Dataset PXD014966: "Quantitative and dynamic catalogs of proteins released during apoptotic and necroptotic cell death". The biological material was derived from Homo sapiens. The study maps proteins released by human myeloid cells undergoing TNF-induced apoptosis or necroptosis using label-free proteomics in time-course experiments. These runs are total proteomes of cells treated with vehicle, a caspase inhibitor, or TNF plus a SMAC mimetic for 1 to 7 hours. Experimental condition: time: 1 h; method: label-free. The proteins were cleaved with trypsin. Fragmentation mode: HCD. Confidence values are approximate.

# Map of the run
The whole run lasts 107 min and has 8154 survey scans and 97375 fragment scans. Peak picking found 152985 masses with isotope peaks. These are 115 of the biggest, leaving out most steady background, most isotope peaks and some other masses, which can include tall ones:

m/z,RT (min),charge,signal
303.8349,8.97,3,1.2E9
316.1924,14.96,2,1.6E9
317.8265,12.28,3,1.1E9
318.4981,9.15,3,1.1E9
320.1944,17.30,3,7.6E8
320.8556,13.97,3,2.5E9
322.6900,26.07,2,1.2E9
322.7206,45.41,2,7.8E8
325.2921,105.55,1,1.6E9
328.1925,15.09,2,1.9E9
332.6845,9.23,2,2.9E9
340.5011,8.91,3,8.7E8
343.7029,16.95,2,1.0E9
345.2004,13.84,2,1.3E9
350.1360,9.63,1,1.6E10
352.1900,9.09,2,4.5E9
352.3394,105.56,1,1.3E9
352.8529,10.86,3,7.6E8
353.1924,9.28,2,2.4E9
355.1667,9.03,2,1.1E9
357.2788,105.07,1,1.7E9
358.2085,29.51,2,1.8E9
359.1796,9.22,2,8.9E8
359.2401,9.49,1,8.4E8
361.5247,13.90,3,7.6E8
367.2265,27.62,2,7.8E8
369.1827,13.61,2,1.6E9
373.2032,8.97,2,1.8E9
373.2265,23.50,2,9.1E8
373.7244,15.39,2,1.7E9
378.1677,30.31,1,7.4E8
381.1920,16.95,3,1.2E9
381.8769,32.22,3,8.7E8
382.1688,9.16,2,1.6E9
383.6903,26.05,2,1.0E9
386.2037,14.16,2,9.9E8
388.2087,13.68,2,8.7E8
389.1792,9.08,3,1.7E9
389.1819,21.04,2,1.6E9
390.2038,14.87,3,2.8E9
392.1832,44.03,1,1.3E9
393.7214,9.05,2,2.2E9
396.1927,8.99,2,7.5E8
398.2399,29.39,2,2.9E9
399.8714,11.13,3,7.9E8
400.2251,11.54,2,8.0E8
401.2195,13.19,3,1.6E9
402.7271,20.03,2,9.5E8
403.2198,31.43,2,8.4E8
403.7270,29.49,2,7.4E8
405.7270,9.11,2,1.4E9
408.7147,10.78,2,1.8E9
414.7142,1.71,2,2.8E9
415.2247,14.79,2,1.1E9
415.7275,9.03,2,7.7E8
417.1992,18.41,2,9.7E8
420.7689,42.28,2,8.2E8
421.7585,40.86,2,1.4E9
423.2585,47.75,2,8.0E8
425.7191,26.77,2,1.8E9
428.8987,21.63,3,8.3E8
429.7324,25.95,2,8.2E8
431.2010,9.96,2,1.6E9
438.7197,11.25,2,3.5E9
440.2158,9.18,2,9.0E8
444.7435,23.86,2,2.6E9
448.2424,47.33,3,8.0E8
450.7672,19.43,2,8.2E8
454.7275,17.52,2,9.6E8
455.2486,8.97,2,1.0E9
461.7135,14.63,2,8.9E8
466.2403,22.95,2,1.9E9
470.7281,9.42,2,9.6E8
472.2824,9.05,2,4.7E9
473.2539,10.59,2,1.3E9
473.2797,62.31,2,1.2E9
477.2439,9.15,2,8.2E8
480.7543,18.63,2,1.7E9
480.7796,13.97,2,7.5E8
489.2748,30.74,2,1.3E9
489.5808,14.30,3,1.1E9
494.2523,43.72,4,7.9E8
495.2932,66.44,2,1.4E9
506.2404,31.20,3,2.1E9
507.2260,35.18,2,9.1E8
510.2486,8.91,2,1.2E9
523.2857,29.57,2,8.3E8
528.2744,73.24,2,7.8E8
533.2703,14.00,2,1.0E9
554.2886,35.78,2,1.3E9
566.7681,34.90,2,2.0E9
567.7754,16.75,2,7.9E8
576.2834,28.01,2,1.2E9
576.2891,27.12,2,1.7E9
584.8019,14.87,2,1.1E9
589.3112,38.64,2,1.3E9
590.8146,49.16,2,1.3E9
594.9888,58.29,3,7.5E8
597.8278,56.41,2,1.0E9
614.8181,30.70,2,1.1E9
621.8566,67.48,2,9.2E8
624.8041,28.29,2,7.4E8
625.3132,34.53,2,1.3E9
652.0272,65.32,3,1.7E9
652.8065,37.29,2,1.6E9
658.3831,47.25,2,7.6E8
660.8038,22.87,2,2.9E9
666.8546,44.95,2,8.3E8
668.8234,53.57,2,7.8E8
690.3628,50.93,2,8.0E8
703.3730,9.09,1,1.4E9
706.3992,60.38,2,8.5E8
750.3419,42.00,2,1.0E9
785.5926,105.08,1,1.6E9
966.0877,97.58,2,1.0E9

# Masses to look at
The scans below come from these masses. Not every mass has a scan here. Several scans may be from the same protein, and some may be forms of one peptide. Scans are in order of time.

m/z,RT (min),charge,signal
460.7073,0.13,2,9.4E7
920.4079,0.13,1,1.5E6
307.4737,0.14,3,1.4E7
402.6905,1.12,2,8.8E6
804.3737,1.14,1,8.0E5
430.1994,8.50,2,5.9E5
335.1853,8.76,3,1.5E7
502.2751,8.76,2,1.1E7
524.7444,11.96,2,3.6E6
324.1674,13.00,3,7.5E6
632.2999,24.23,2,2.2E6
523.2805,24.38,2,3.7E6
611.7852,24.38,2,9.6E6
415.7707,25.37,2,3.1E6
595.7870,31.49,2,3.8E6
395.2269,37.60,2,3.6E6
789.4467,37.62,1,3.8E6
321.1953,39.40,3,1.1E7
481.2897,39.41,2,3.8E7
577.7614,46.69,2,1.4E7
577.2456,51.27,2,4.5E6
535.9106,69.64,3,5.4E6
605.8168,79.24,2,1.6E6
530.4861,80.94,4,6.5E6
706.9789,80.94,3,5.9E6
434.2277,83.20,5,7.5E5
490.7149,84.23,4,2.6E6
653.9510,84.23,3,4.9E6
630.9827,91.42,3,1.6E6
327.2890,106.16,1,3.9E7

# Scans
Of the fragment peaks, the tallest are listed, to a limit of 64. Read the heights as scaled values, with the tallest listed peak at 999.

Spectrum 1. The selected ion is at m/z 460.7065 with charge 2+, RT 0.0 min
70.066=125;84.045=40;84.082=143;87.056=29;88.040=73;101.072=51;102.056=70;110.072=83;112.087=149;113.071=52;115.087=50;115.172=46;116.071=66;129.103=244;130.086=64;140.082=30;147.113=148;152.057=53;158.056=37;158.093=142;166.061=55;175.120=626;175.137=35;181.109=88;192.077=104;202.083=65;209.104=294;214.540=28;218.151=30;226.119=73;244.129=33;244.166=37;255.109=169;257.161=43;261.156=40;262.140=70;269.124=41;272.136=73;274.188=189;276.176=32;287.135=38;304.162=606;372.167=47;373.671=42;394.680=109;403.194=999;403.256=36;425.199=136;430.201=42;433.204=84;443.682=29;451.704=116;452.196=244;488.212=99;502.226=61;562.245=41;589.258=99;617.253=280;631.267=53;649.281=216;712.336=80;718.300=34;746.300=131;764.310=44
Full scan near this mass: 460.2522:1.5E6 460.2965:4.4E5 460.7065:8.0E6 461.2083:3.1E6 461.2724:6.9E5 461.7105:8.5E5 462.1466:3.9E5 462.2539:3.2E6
Peak assignments:
175.12: y1 +R
304.16: y2 +E
433.20: y3 +E
562.25: y4 +E
649.28: y5 +S
403.19: y6++ +R
272.14: b2 +DR
488.21: b4 +SE
617.25: b5 +E
746.30: b6 +E
158.09: y1-NH3
287.14: y2-NH3
631.27: y5-H2O
394.68: y6-NH3++
255.11: b2-NH3
88.04: a1
589.26: a5
718.30: a6
451.70: parent-H2O++
452.20: parent-NH3++
502.23: internal RSEE
84.05: Imm-E-H2O
102.06: Imm-E
112.09: Imm-R-NH3
ID: DRSEEER
How sure: 0.99

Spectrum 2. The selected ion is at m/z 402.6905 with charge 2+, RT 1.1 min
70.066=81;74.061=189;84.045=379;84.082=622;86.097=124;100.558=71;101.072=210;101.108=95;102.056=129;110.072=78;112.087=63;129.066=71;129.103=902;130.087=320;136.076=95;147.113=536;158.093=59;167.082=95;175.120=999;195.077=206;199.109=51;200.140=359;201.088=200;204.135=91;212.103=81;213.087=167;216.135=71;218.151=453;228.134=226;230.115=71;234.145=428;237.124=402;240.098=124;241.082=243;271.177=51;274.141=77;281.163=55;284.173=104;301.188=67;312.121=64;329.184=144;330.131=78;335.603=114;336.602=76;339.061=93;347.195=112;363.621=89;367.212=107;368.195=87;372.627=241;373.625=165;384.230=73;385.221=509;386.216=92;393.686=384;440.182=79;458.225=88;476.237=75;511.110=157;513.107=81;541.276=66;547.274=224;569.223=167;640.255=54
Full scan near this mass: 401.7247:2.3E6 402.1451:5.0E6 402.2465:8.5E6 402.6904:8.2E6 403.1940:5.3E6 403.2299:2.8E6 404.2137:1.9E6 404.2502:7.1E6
Peak assignments:
147.11: y1 +K
218.15: y2 +A
347.20: y3 +E
476.24: y4 +E
547.27: y5 +A
274.14: y5++
129.10: y1-H2O
130.09: y1-NH3
200.14: y2-H2O
329.18: y3-H2O
458.23: y4-H2O
240.10: b2-H2O
241.08: b2-NH3
312.12: b3-NH3
440.18: b4-H2O
569.22: b5-H2O
640.26: b6-H2O
101.07: a1
230.12: a2
393.69: parent-H2O++
330.13: internal EAE
84.05: Imm-E-H2O
84.08: Imm-K-NH3
101.11: Imm-K
102.06: Imm-E
ID: QEAEEAK
How sure: 0.99

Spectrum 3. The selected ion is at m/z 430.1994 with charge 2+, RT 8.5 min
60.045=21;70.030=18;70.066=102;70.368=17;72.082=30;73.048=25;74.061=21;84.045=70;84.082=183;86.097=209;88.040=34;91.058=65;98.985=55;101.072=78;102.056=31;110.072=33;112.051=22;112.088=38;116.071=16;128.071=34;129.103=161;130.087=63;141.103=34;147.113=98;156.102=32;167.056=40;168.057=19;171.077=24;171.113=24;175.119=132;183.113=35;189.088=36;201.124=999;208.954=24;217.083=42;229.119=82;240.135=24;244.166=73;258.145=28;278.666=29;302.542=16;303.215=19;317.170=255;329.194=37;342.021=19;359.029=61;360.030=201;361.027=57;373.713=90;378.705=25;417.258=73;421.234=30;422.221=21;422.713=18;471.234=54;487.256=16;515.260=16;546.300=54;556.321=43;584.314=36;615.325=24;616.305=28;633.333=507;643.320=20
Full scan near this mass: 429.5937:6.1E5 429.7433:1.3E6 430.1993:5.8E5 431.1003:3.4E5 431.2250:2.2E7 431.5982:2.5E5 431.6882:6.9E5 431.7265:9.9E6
Peak assignments:
175.12: y1 +R
329.19: y3 +GP
515.26: y5 +AD
643.32: y6 +Q
217.08: b2 +TD
74.06: a1
189.09: a2
70.07: Imm-P
84.05: Imm-Q-NH3
88.04: Imm-D
101.07: Imm-Q
112.09: Imm-R-NH3
ID: TDQADGPR
How sure: 0.90

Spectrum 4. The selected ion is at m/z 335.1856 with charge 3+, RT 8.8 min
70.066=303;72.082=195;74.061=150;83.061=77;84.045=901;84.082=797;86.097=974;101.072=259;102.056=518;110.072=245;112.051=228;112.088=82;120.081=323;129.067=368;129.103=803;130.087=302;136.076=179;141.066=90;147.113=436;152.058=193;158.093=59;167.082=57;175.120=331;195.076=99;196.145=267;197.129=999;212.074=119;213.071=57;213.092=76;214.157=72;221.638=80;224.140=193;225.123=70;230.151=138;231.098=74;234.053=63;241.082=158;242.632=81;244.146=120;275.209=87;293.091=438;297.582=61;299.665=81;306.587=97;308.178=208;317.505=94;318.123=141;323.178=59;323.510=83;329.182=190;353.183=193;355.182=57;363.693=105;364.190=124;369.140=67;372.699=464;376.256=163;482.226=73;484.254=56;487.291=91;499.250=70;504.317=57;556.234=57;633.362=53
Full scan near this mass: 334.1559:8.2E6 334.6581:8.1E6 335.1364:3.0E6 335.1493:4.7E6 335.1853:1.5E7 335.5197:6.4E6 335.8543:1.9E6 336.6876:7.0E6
Peak assignments:
147.11: y1 +K
74.06: y1++
275.21: y2 +K
376.26: y3 +T
504.32: y4 +Q
633.36: y5 +E
129.10: y1-H2O
130.09: y1-NH3
487.29: y4-NH3
244.15: y4-NH3++
308.18: y5-H2O++
372.70: y6-H2O++
224.14: b2-H2O
225.12: b2-NH3
353.18: b3-H2O
482.23: b4-H2O
101.07: a1
214.16: a2
329.18: parent-H2O+++
84.05: Imm-E-H2O
84.08: Imm-K-NH3
86.10: Imm-L/I
102.06: Imm-E
ID: QIEEQTKK
How sure: 0.99

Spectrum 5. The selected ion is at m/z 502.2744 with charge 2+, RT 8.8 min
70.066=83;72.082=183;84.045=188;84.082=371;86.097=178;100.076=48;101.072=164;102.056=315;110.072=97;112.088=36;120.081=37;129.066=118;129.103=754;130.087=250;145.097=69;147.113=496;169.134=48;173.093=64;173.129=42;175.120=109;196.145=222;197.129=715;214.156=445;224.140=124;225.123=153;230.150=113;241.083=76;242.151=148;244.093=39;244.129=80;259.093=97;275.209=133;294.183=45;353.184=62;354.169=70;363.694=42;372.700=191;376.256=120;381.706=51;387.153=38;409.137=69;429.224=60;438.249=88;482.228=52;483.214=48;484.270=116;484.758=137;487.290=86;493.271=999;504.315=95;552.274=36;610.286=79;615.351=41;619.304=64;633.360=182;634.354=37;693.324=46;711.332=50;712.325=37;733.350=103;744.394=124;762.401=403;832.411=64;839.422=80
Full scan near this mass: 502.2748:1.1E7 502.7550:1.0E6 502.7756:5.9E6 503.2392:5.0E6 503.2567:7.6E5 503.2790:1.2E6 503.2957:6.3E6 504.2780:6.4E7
Same neutral mass as scan 4, at another charge and at about the same time. Shared peaks include that scan's y1, y2, y3, y4 and y5.
Peak assignments:
147.11: y1 +K
275.21: y2 +K
376.26: y3 +T
504.32: y4 +Q
633.36: y5 +E
762.40: y6 +E
381.71: y6++
438.25: y7++ +I
242.15: b2 +QI
429.22: b7++
129.10: y1-H2O
130.09: y1-NH3
487.29: y4-NH3
615.35: y5-H2O
744.39: y6-H2O
372.70: y6-H2O++
224.14: b2-H2O
225.12: b2-NH3
353.18: b3-H2O
354.17: b3-NH3
482.23: b4-H2O
483.21: b4-NH3
610.29: b5-H2O
711.33: b6-H2O
712.33: b6-NH3
839.42: b7-H2O
101.07: a1
214.16: a2
493.27: parent-H2O++
230.15: internal TK
241.08: internal EE-H2O
259.09: internal EE
387.15: internal EEQ
84.05: Imm-E-H2O
84.08: Imm-K-NH3
86.10: Imm-L/I
102.06: Imm-E
ID: QIEEQTKK
How sure: 0.99

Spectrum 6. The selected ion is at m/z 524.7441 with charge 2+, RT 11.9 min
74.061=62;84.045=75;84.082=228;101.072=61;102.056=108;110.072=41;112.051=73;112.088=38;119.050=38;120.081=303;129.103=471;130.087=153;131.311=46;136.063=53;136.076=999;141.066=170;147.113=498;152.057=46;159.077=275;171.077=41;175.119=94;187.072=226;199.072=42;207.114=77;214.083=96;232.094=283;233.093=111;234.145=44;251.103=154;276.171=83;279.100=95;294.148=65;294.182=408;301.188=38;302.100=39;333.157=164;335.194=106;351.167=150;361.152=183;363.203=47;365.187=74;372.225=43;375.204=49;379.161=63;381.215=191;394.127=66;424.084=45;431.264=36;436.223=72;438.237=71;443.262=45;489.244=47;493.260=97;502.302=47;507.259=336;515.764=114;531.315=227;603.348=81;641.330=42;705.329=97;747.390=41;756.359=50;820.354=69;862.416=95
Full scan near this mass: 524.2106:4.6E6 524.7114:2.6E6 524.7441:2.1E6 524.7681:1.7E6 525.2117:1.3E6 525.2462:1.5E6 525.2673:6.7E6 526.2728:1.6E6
Peak assignments:
147.11: y1 +K
234.15: y2 +S
335.19: y3 +T
531.32: y5 +PV
747.39: y7 +SE
862.42: y8 +D
187.07: b2 +GE
302.10: b3 +D
129.10: y1-H2O
130.09: y1-NH3
159.08: a2
74.06: Imm-T
84.05: Imm-E-H2O
84.08: Imm-K-NH3
102.06: Imm-E
ID: GEDSEPVTSK
How sure: 0.99

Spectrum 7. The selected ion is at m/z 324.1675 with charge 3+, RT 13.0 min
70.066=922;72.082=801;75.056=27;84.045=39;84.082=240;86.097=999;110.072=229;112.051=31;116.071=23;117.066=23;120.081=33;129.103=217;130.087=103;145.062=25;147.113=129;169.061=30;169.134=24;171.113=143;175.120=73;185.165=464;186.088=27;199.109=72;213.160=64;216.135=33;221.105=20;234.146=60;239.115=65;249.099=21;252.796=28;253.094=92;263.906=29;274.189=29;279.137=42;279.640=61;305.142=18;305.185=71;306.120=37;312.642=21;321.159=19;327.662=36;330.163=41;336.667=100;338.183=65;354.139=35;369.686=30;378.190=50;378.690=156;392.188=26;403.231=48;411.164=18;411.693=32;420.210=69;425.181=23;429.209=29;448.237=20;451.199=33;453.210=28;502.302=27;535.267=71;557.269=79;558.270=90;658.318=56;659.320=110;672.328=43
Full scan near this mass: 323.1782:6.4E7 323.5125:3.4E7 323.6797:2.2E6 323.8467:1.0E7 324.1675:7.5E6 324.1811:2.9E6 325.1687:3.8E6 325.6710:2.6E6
Peak assignments:
175.12: y1 +R
448.24: y3 +C[Carbamidomethyl]L
535.27: y4 +S
672.33: y5 +H
336.67: y5++
429.21: y7++ +GQ
171.11: b2 +LG
327.66: y5-H2O++
392.19: y6-NH3++
84.05: Imm-Q-NH3
86.10: Imm-L/I
110.07: Imm-H
ID: LGQHSC[Carbamidomethyl]LR
How sure: 0.99

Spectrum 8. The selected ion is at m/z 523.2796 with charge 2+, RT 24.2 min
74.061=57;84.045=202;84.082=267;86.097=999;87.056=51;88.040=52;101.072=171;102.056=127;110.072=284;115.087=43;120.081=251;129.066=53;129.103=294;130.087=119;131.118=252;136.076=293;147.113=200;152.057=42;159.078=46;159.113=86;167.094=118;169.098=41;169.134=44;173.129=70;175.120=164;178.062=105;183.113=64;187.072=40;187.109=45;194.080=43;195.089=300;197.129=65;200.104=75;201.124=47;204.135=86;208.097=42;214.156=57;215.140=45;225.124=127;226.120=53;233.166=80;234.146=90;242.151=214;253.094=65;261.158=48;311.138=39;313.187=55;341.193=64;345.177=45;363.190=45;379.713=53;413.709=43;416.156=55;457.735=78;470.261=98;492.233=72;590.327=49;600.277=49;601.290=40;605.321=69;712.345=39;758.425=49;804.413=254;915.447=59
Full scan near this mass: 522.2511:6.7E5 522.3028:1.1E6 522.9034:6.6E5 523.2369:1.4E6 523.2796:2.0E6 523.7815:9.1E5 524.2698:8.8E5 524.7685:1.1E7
Peak assignments:
147.11: y1 +K
234.15: y2 +S
363.19: y3 +E
492.23: y4 +E
605.32: y5 +L
804.41: y7 +AQ
242.15: b2 +LQ
313.19: b3 +A
129.10: y1-H2O
130.09: y1-NH3
345.18: y3-H2O
915.45: y8-NH3
457.74: y8-H2O++
225.12: b2-NH3
214.16: a2
84.05: Imm-E-H2O
84.08: Imm-K-NH3
86.10: Imm-L/I
101.07: Imm-Q
102.06: Imm-E
ID: LQAQLEESK
How sure: 0.99

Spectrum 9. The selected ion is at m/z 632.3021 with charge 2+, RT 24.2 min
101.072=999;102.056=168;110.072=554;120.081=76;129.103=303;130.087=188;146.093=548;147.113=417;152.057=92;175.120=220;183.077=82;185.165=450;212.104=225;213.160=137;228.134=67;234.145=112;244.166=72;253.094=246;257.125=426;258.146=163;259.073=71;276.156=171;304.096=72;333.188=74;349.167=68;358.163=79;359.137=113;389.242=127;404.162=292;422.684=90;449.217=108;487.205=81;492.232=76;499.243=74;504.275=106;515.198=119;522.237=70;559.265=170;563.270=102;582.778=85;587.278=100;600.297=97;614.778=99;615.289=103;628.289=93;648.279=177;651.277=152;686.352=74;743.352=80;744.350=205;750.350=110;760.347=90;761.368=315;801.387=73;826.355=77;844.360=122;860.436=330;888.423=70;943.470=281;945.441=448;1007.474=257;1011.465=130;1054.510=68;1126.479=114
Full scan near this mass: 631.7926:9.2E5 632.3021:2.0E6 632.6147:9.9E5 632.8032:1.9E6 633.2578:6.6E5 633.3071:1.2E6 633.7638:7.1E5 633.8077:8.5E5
Peak assignments:
147.11: y1 +K
276.16: y2 +E
389.24: y3 +L
761.37: y6 +QED
860.44: y7 +V
1007.47: y8 +M[Oxidation]
257.13: b2 +[Carbamidomethyl]-AQ
404.16: b3 +M[Oxidation]
129.10: y1-H2O
130.09: y1-NH3
258.15: y2-H2O
743.35: y6-H2O
744.35: y6-NH3
943.47: y8-CH4SO
559.27: y9-H2O++
101.07: a1
600.30: parent-CH4SO++
358.16: internal EDL
487.21: internal EDLE
102.06: Imm-E
ID: [Carbamidomethyl]-AQM[Oxidation]VQEDLEK
How sure: 0.40

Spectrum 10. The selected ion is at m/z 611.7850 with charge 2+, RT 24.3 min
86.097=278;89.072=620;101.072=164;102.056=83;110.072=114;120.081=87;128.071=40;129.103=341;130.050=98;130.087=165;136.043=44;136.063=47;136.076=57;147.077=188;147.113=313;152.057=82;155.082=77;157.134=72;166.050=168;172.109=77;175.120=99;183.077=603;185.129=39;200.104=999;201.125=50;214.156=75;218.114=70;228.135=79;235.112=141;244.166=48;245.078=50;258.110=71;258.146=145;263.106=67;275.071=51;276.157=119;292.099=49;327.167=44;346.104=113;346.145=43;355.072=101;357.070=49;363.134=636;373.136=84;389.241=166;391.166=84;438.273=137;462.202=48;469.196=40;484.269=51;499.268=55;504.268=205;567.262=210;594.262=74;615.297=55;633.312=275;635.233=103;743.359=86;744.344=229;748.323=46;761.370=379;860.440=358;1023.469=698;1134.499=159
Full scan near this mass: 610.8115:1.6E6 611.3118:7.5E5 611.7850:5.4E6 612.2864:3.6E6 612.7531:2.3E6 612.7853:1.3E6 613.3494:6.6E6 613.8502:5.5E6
Peak assignments:
147.11: y1 +K
276.16: y2 +E
389.24: y3 +L
504.27: y4 +D
633.31: y5 +E
761.37: y6 +Q
860.44: y7 +V
1023.47: y8 +M[Dioxidation]
200.10: b2 +AQ
363.13: b3 +M[Dioxidation]
462.20: b4 +V
129.10: y1-H2O
130.09: y1-NH3
258.15: y2-H2O
615.30: y5-H2O
743.36: y6-H2O
744.34: y6-NH3
1134.50: y9-NH3
567.26: y9-H2O++
183.08: b2-NH3
346.10: b3-NH3
172.11: a2
228.14: internal VQ
235.11: internal M[Dioxidation]V-CO
245.08: internal ED
258.11: internal QE
263.11: internal M[Dioxidation]V
292.10: internal QM[Dioxidation]
373.14: internal QED
391.17: internal QM[Dioxidation]V
86.10: Imm-L/I
101.07: Imm-Q
102.06: Imm-E
ID: AQM[Dioxidation]VQEDLEK
How sure: 0.90

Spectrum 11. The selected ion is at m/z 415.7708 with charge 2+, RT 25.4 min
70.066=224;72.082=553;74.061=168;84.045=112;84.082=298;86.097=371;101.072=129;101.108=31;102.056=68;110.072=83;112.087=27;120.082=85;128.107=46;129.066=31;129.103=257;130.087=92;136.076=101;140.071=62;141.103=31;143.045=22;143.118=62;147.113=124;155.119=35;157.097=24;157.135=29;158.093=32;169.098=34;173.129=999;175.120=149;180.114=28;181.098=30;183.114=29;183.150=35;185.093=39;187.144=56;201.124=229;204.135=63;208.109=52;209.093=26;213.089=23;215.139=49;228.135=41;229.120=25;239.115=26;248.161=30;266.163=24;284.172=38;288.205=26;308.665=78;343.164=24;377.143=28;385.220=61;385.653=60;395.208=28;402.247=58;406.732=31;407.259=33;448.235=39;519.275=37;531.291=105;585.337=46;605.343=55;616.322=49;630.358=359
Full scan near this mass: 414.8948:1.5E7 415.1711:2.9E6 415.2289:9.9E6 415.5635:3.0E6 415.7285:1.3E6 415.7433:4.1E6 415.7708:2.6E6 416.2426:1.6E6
Peak assignments:
147.11: y1 +K
248.16: y2 +T
129.10: y1-H2O
130.09: y1-NH3
101.11: a1
407.26: parent-NH3++
72.08: Imm-V
74.06: Imm-T
84.05: Imm-E-H2O
84.08: Imm-K-NH3
86.10: Imm-L/I
102.06: Imm-E
ID: KLEVLTK
How sure: 0.40

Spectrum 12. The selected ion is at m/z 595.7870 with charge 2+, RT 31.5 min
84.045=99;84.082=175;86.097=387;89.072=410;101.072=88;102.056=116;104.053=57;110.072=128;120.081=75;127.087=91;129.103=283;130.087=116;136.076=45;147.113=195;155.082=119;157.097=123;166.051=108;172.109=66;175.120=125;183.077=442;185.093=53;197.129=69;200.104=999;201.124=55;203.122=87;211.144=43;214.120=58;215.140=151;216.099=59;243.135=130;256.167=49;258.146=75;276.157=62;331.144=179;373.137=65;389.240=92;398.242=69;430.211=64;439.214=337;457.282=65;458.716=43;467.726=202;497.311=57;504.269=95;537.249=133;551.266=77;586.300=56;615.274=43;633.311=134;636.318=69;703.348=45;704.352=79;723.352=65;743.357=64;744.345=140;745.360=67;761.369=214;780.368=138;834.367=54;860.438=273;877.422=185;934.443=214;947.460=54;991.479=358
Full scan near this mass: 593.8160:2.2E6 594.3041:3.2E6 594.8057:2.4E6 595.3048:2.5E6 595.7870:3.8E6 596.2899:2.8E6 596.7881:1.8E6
Compared with scan 10, the neutral mass is about 32.00 Da lighter. Recurring here: that scan's b2, y1, y2, y3, y4, y5, y6 and y7. Shifted by that mass: that scan's b3 to 331.14, b4 to 430.21, y8 to 991.48.
Peak assignments:
147.11: y1 +K
276.16: y2 +E
389.24: y3 +L
504.27: y4 +D
633.31: y5 +E
761.37: y6 +Q
860.44: y7 +V
991.48: y8 +M
200.10: b2 +AQ
331.14: b3 +M
430.21: b4 +V
129.10: y1-H2O
130.09: y1-NH3
258.15: y2-H2O
743.36: y6-H2O
744.35: y6-NH3
551.27: y9-H2O++
183.08: b2-NH3
172.11: a2
215.14: internal LE-CO
243.14: internal LE
373.14: internal QED
84.05: Imm-E-H2O
84.08: Imm-K-NH3
86.10: Imm-L/I
101.07: Imm-Q
102.06: Imm-E
104.05: Imm-M
ID: AQMVQEDLEK
How sure: 0.90

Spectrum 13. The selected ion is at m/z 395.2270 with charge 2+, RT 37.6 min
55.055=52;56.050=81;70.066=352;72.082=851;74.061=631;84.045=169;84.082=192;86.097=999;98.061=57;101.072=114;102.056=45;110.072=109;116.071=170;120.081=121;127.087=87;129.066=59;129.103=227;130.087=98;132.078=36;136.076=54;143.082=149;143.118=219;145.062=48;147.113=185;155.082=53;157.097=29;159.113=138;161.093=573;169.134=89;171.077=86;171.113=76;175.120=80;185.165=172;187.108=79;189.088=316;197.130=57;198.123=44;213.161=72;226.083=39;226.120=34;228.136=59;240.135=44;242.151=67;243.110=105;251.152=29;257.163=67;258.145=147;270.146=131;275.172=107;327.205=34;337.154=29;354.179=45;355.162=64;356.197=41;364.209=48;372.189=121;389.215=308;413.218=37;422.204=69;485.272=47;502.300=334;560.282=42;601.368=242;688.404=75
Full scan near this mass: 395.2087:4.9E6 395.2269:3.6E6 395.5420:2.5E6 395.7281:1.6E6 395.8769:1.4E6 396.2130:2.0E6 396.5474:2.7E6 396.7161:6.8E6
Peak assignments:
147.11: y1 +K
275.17: y2 +Q
389.22: y3 +N
502.30: y4 +I
601.37: y5 +V
688.40: y6 +S
189.09: b2 +TS
129.10: y1-H2O
130.09: y1-NH3
257.16: y2-H2O
258.15: y2-NH3
372.19: y3-NH3
485.27: y4-NH3
171.08: b2-H2O
270.15: b3-H2O
74.06: a1
161.09: a2
159.11: internal SV-CO
185.17: internal VI-CO
187.11: internal SV
213.16: internal VI
228.14: internal IN
243.11: internal NQ
327.21: internal VIN
72.08: Imm-V
84.05: Imm-Q-NH3
84.08: Imm-K-NH3
86.10: Imm-L/I
101.07: Imm-Q
ID: TSVINQK
How sure: 0.99

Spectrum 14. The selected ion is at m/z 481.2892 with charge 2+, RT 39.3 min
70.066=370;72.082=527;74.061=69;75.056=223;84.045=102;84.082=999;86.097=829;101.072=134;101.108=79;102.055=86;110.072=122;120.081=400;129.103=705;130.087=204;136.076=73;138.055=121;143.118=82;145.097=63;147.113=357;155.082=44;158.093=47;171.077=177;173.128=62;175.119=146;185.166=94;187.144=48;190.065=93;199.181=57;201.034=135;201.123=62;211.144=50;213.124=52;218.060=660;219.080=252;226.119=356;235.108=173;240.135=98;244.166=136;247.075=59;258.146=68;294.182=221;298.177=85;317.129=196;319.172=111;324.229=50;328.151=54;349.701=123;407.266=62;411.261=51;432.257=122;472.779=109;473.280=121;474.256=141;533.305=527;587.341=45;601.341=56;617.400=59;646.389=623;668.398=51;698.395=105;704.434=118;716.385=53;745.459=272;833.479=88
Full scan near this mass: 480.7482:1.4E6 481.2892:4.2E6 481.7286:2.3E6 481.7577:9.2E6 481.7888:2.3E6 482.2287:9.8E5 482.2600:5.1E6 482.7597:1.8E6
Peak assignments:
147.11: y1 +K
294.18: y2 +F
407.27: y3 +L
617.40: y5 +PL
704.43: y6 +S
833.48: y7 +E
258.15: b2 +KE
668.40: b6
129.10: y1-H2O
130.09: y1-NH3
240.14: b2-H2O
328.15: b3-NH3
101.11: a1
472.78: parent-NH3++
298.18: internal SPL
324.23: internal PLL
411.26: internal SPLL
70.07: Imm-P
84.05: Imm-E-H2O
84.08: Imm-K-NH3
86.10: Imm-L/I
102.06: Imm-E
120.08: Imm-F
473.28: parent-NH3++ isotope
ID: KESPLLFK
How sure: 0.99
Probably mixed in: GC[Carbamidomethyl]VITISGR [z=2] - y1 175.12, b2 218.06, b3 317.13, y3 319.17, y4 432.26, y5 533.31, y6 646.39, y7 745.46

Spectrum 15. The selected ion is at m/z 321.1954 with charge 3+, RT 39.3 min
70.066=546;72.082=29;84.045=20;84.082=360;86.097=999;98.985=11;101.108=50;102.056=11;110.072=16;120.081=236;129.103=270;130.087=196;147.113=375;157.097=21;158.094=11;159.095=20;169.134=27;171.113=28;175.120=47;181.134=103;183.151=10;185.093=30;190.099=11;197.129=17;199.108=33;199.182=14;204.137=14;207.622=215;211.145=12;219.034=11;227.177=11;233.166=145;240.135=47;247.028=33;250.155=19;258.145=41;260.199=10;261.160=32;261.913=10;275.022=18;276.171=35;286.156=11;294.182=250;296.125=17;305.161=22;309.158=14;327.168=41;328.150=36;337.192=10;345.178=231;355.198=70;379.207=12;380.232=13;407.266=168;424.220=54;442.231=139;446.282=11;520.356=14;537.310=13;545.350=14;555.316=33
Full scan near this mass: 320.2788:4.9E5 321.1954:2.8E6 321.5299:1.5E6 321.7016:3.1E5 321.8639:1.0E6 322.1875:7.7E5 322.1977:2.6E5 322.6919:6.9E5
The same neutral mass as scan 14, in a different charge state and at about the same time. Recurring here: that scan's b2, y1, y2 and y3.
Peak assignments:
147.11: y1 +K
294.18: y2 +F
407.27: y3 +L
204.14: y3++
520.36: y4 +L
258.15: b2 +KE
345.18: b3 +S
442.23: b4 +P
555.32: b5 +L
129.10: y1-H2O
130.09: y1-NH3
276.17: y2-H2O
240.14: b2-H2O
327.17: b3-H2O
328.15: b3-NH3
424.22: b4-H2O
537.31: b5-H2O
101.11: a1
157.10: internal SP-CO
183.15: internal PL-CO
185.09: internal SP
199.18: internal LL-CO
211.15: internal PL
227.18: internal LL
233.17: internal LF-CO
261.16: internal LF
70.07: Imm-P
84.05: Imm-E-H2O
84.08: Imm-K-NH3
86.10: Imm-L/I
102.06: Imm-E
120.08: Imm-F
ID: KESPLLFK
How sure: 0.99

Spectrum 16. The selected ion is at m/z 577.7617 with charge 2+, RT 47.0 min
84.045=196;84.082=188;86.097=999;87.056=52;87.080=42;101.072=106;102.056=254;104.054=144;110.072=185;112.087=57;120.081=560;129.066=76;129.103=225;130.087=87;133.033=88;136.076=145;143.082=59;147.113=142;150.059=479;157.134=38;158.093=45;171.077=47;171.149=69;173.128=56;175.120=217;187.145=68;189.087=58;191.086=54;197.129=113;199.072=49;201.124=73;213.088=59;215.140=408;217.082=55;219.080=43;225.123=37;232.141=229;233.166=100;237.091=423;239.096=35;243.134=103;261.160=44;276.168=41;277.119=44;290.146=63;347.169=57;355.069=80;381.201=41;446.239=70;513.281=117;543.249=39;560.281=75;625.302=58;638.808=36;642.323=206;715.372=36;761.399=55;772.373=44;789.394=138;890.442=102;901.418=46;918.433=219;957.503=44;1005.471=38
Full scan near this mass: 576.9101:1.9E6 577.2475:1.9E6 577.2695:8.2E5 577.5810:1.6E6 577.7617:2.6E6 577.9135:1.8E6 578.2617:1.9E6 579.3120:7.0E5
Peak assignments:
150.06: y1 +M
237.09: y2 +S
513.28: b4
642.32: b5 +E
789.39: b6 +F
918.43: b7 +E
1005.47: b8 +S
219.08: y2-H2O
625.30: b5-NH3
772.37: b6-NH3
901.42: b7-NH3
101.07: a1
761.40: a6
890.44: a7
189.09: internal ES-CO
199.07: internal ES-H2O
217.08: internal ES
277.12: internal EF
84.05: Imm-E-H2O
86.10: Imm-L/I
102.06: Imm-E
104.05: Imm-M
112.09: Imm-R-NH3
120.08: Imm-F
ID: QRIDEFESM
How sure: 0.95

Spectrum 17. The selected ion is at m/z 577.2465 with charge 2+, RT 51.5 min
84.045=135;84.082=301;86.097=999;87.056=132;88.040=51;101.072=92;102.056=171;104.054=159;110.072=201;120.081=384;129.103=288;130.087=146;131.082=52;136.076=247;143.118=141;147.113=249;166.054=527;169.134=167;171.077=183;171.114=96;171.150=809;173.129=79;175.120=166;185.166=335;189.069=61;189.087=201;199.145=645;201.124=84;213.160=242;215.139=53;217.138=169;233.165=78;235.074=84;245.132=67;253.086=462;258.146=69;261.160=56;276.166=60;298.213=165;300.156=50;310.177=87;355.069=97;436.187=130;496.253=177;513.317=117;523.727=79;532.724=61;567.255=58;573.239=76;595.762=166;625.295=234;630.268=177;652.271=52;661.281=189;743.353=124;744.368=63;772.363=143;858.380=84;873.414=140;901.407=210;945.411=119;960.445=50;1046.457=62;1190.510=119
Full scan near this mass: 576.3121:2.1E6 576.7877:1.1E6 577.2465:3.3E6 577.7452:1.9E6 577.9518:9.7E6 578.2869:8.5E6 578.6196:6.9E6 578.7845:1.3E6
Peak assignments:
166.05: y1 +M[Oxidation]
253.09: y2 +S
496.25: b4
625.30: b5 +E
772.36: b6 +F
901.41: b7 +E
189.09: y2-CH4SO
235.07: y2-H2O
84.05: a1
744.37: a6
873.41: a7
86.10: Imm-L/I
88.04: Imm-D
101.07: Imm-Q
102.06: Imm-E
104.05: Imm-M
120.08: Imm-F
ID: [Gln->pyro-Glu]-QRIDEFESM[Oxidation]
How sure: 0.99
Probably mixed in: VVVLMGSTSDLGHC[Carbamidomethyl]EK [z=3] - y1 147.11, b2 199.15, b3 298.21, y3 436.19, y5 630.27, y6 743.35, y7 858.38, y8 945.41, y9 1046.46, y11 1190.51

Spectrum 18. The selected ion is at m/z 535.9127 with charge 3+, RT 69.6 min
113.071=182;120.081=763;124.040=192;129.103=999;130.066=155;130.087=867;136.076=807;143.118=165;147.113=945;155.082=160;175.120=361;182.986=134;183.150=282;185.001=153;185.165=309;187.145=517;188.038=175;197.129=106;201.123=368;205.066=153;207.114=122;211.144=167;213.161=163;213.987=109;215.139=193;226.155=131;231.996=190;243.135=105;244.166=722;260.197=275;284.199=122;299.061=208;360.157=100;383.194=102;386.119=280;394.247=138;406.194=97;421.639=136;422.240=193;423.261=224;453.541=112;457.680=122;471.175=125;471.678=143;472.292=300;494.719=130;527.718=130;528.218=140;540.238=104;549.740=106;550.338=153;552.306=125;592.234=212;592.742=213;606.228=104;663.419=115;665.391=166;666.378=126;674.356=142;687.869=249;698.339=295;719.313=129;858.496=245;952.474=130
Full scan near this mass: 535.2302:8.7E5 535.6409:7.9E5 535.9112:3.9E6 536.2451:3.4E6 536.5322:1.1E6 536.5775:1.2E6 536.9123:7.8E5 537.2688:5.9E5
Peak assignments:
147.11: y1 +K
260.20: y2 +L
423.26: y3 +Y
552.31: y4 +E
665.39: y5 +L
205.07: b2 +GM[Oxidation]
386.12: b6++
421.64: b7++ +A
471.18: b8++ +V
527.72: b9++ +L
592.23: b10++ +E
129.10: y1-H2O
130.09: y1-NH3
284.20: internal AVL
136.08: Imm-Y
471.68: b8++ isotope
528.22: b9++ isotope
ID: GM[Oxidation]LREDAVLEYLK plus an iron(III) ion in place of three protons (+52.911 Da), site not determined
How sure: 0.90

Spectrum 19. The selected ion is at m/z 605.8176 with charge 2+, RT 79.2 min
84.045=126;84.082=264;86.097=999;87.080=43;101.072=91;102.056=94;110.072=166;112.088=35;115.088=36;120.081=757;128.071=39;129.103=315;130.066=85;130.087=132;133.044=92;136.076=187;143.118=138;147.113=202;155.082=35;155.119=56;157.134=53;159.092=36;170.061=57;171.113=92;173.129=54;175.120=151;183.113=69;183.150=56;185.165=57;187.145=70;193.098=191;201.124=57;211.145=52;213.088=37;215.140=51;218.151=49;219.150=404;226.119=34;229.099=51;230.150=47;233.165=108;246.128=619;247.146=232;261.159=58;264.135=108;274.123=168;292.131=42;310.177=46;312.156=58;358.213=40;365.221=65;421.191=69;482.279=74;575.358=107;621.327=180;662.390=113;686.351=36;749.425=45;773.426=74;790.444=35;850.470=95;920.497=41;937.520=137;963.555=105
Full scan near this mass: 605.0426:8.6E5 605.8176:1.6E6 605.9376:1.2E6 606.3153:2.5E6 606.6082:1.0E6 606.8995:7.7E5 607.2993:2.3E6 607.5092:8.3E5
Peak assignments:
147.11: y1 +K
218.15: y2 +A
365.22: y3 +F
575.36: y5 +PL
662.39: y6 +S
790.44: y7 +Q
937.52: y8 +F
274.12: b2 +C[Carbamidomethyl]L
421.19: b3 +F
129.10: y1-H2O
130.09: y1-NH3
201.12: y2-NH3
773.43: y7-NH3
920.50: y8-NH3
133.04: a1
246.13: a2
183.15: internal PL-CO
211.15: internal PL
233.17: internal LF-CO
261.16: internal LF
358.21: internal PLF
84.05: Imm-Q-NH3
84.08: Imm-K-NH3
86.10: Imm-L/I
101.07: Imm-Q
120.08: Imm-F
ID: C[Carbamidomethyl]LFQSPLFAK
How sure: 0.99

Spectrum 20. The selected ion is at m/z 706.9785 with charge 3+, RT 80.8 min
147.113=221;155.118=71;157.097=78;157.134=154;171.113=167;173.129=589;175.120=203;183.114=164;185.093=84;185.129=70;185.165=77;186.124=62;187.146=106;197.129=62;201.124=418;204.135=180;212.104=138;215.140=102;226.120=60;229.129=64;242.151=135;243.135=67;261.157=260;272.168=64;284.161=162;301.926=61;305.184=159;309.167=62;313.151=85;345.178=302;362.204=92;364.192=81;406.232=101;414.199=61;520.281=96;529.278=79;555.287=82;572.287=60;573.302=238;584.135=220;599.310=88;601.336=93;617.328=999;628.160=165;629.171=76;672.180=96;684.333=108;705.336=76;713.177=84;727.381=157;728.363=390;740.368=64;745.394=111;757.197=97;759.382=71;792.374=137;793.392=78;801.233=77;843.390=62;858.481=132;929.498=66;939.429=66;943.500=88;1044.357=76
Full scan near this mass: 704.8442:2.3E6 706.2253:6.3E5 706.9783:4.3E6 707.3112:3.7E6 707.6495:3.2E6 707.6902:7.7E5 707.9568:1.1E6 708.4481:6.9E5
Peak assignments:
147.11: y1 +K
204.14: y2 +G
305.18: y3 +T
406.23: y4 +T
520.28: y5 +N
617.33: y6 +P
309.17: y6++
745.39: y7 +Q
858.48: y8 +I
929.50: y9 +A
201.12: b2 +VT
801.23: b7
186.12: y2-H2O
599.31: y6-H2O
727.38: y7-H2O
728.36: y7-NH3
364.19: y7-H2O++
183.11: b2-H2O
284.16: b3-H2O
173.13: a2
157.13: internal AI-CO
185.13: internal AI
212.10: internal PN
215.14: internal EL-CO
226.12: internal QP
242.15: internal IQ
243.14: internal EL
313.15: internal PNT
414.20: internal PNTT
ID: VTTMDAELEFAIQPNTTGK and an iron(III) ion in place of three protons (+52.911 Da), position not fixed by the fragments
How sure: 0.90

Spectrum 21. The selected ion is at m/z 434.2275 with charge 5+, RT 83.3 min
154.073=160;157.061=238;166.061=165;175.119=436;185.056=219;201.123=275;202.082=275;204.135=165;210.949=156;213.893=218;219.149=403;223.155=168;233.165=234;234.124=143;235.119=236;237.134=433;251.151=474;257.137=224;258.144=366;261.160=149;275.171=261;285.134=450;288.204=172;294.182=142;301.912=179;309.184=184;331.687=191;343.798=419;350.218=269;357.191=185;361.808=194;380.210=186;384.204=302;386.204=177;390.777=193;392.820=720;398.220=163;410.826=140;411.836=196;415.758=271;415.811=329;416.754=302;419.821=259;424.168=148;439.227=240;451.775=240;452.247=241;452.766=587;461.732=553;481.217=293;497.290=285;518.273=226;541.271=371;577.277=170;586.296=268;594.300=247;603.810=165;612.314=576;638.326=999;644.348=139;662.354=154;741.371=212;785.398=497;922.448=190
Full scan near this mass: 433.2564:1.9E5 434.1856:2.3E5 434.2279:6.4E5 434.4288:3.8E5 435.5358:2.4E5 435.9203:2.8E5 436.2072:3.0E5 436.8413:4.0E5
Peak assignments:
275.17: y2 +QK
541.27: y4 +HE
638.33: y5 +P
785.40: y6 +F
922.45: y7 +H
461.73: y7++
518.27: y8++ +L
612.31: y10++ +ST
202.08: b2 +SN
258.14: y2-NH3
386.20: y3-H2O
603.81: y10-NH3++
185.06: b2-NH3
350.22: internal VHL
384.20: internal FVH
398.22: internal HLF
439.23: internal STLH
497.29: internal FVHL
ID: SNFVHLFVSTLHFPHEQK
How sure: 0.90

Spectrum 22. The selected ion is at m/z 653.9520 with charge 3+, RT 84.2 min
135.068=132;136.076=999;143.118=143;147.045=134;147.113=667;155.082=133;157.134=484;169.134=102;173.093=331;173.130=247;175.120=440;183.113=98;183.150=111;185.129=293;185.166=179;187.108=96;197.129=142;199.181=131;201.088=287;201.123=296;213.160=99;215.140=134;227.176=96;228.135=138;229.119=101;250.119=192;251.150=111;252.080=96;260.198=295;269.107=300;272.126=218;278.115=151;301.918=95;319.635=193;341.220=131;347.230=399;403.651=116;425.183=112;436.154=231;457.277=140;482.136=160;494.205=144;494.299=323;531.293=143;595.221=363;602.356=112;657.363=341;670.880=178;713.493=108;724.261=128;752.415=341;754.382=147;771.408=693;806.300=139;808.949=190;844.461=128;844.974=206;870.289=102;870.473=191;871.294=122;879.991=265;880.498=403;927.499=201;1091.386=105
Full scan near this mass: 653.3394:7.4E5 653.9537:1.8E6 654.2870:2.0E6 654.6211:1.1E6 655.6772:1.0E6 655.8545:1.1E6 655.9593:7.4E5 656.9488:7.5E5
Peak assignments:
147.11: y1 +K
260.20: y2 +I
347.23: y3 +S
494.30: y4 +F
657.36: y5 +Y
771.41: y6 +N
870.47: y7 +V
927.50: y8 +G
185.13: b2 +IA
870.29: b7
754.38: y6-NH3
157.13: a2
425.18: internal NYF
136.08: Imm-Y
ID: IAQDLEM[Oxidation]YGVNYFSIK with an iron(III) ion in place of three protons (+52.911 Da); the site is not settled
How sure: 0.90

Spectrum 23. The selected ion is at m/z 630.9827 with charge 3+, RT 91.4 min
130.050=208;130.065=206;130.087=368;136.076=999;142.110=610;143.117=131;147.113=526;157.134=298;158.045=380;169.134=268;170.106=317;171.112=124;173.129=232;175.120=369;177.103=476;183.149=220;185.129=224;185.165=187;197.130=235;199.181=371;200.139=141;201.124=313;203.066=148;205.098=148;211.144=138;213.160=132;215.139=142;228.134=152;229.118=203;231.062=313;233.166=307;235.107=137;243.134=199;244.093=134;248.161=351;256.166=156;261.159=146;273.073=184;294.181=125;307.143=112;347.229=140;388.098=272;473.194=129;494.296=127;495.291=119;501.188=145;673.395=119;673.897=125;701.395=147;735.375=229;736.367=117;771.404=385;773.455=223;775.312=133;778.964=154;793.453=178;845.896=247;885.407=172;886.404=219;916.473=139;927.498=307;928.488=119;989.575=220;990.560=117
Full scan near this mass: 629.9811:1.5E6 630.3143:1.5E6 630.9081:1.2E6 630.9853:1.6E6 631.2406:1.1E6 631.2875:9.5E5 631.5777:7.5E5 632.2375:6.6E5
Compared with scan 22, the neutral mass is about 68.91 Da lighter. The peaks in common include scan 22's b2, y1, y3, y4, y6 and y8.
Peak assignments:
147.11: y1 +K
347.23: y3 +SI
494.30: y4 +F
771.40: y6 +NY
927.50: y8 +GV
185.13: b2 +IA
130.09: y1-NH3
157.13: a2
136.08: Imm-Y
ID: IAQDLEMYGVNYFSIK
How sure: 0.90

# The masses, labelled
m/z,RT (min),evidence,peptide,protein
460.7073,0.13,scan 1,DRSEEER,MSN
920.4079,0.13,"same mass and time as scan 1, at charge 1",DRSEEER,MSN
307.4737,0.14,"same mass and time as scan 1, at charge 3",DRSEEER,MSN
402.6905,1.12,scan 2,QEAEEAK,MSN
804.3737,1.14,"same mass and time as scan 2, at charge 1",QEAEEAK,MSN
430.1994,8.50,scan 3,TDQADGPR,INCENP
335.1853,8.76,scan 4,QIEEQTKK,MSN
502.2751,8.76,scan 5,QIEEQTKK,MSN
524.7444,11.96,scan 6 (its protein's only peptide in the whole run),GEDSEPVTSK,ENAH (rests on one peptide)
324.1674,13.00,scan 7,LGQHSC[Carbamidomethyl]LR,ZNF330
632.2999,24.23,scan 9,[Carbamidomethyl]-AQM[Oxidation]VQEDLEK (only a guess),"MSN, if the peptide is right"
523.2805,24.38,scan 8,LQAQLEESK,PIBF1
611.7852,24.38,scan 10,AQM[Dioxidation]VQEDLEK,MSN
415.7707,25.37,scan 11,KLEVLTK (only a guess),"PIBF1, if the peptide is right"
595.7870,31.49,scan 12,AQMVQEDLEK,MSN
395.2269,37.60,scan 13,TSVINQK,LDHB
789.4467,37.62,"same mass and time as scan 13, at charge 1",TSVINQK,LDHB
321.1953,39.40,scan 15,KESPLLFK,MSN
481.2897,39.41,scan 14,KESPLLFK,MSN
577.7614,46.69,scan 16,QRIDEFESM,MSN (or a close relative)
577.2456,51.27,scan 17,[Gln->pyro-Glu]-QRIDEFESM[Oxidation],MSN (or a close relative)
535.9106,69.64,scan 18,"GM[Oxidation]LREDAVLEYLK, carrying an iron(III) ion in place of three protons (+52.911 Da) at an undetermined site",MSN
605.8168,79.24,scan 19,C[Carbamidomethyl]LFQSPLFAK,CARM1
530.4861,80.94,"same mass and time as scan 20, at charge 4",VTTMDAELEFAIQPNTTGK + an iron(III) ion in place of three protons (+52.911 Da) (site open),MSN (or a close relative)
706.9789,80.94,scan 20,"VTTMDAELEFAIQPNTTGK and an iron(III) ion in place of three protons (+52.911 Da), position not fixed by the fragments",MSN (or a close relative)
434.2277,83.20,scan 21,SNFVHLFVSTLHFPHEQK,TOR1B
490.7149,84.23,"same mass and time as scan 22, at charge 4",IAQDLEM[Oxidation]YGVNYFSIK with an iron(III) ion in place of three protons (+52.911 Da) (unlocalised),MSN
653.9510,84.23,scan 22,"IAQDLEM[Oxidation]YGVNYFSIK plus an iron(III) ion in place of three protons (+52.911 Da), site not determined",MSN
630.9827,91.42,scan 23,IAQDLEMYGVNYFSIK,MSN
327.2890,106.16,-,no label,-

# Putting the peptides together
- Scans 1, 2, 4, 5, 10, 12, 14, 15, 16, 17, 18, 20, 22 and 23: 9 peptides of Moesin (MSN, P26038). These scans cover residues 9-27, 72-79, 181-209, 353-360, 394-400, 449-458, 502-508 and 569-577 of its 577 residues. 2 of the peptides could also come from a close relative. Scan 9 may belong here too.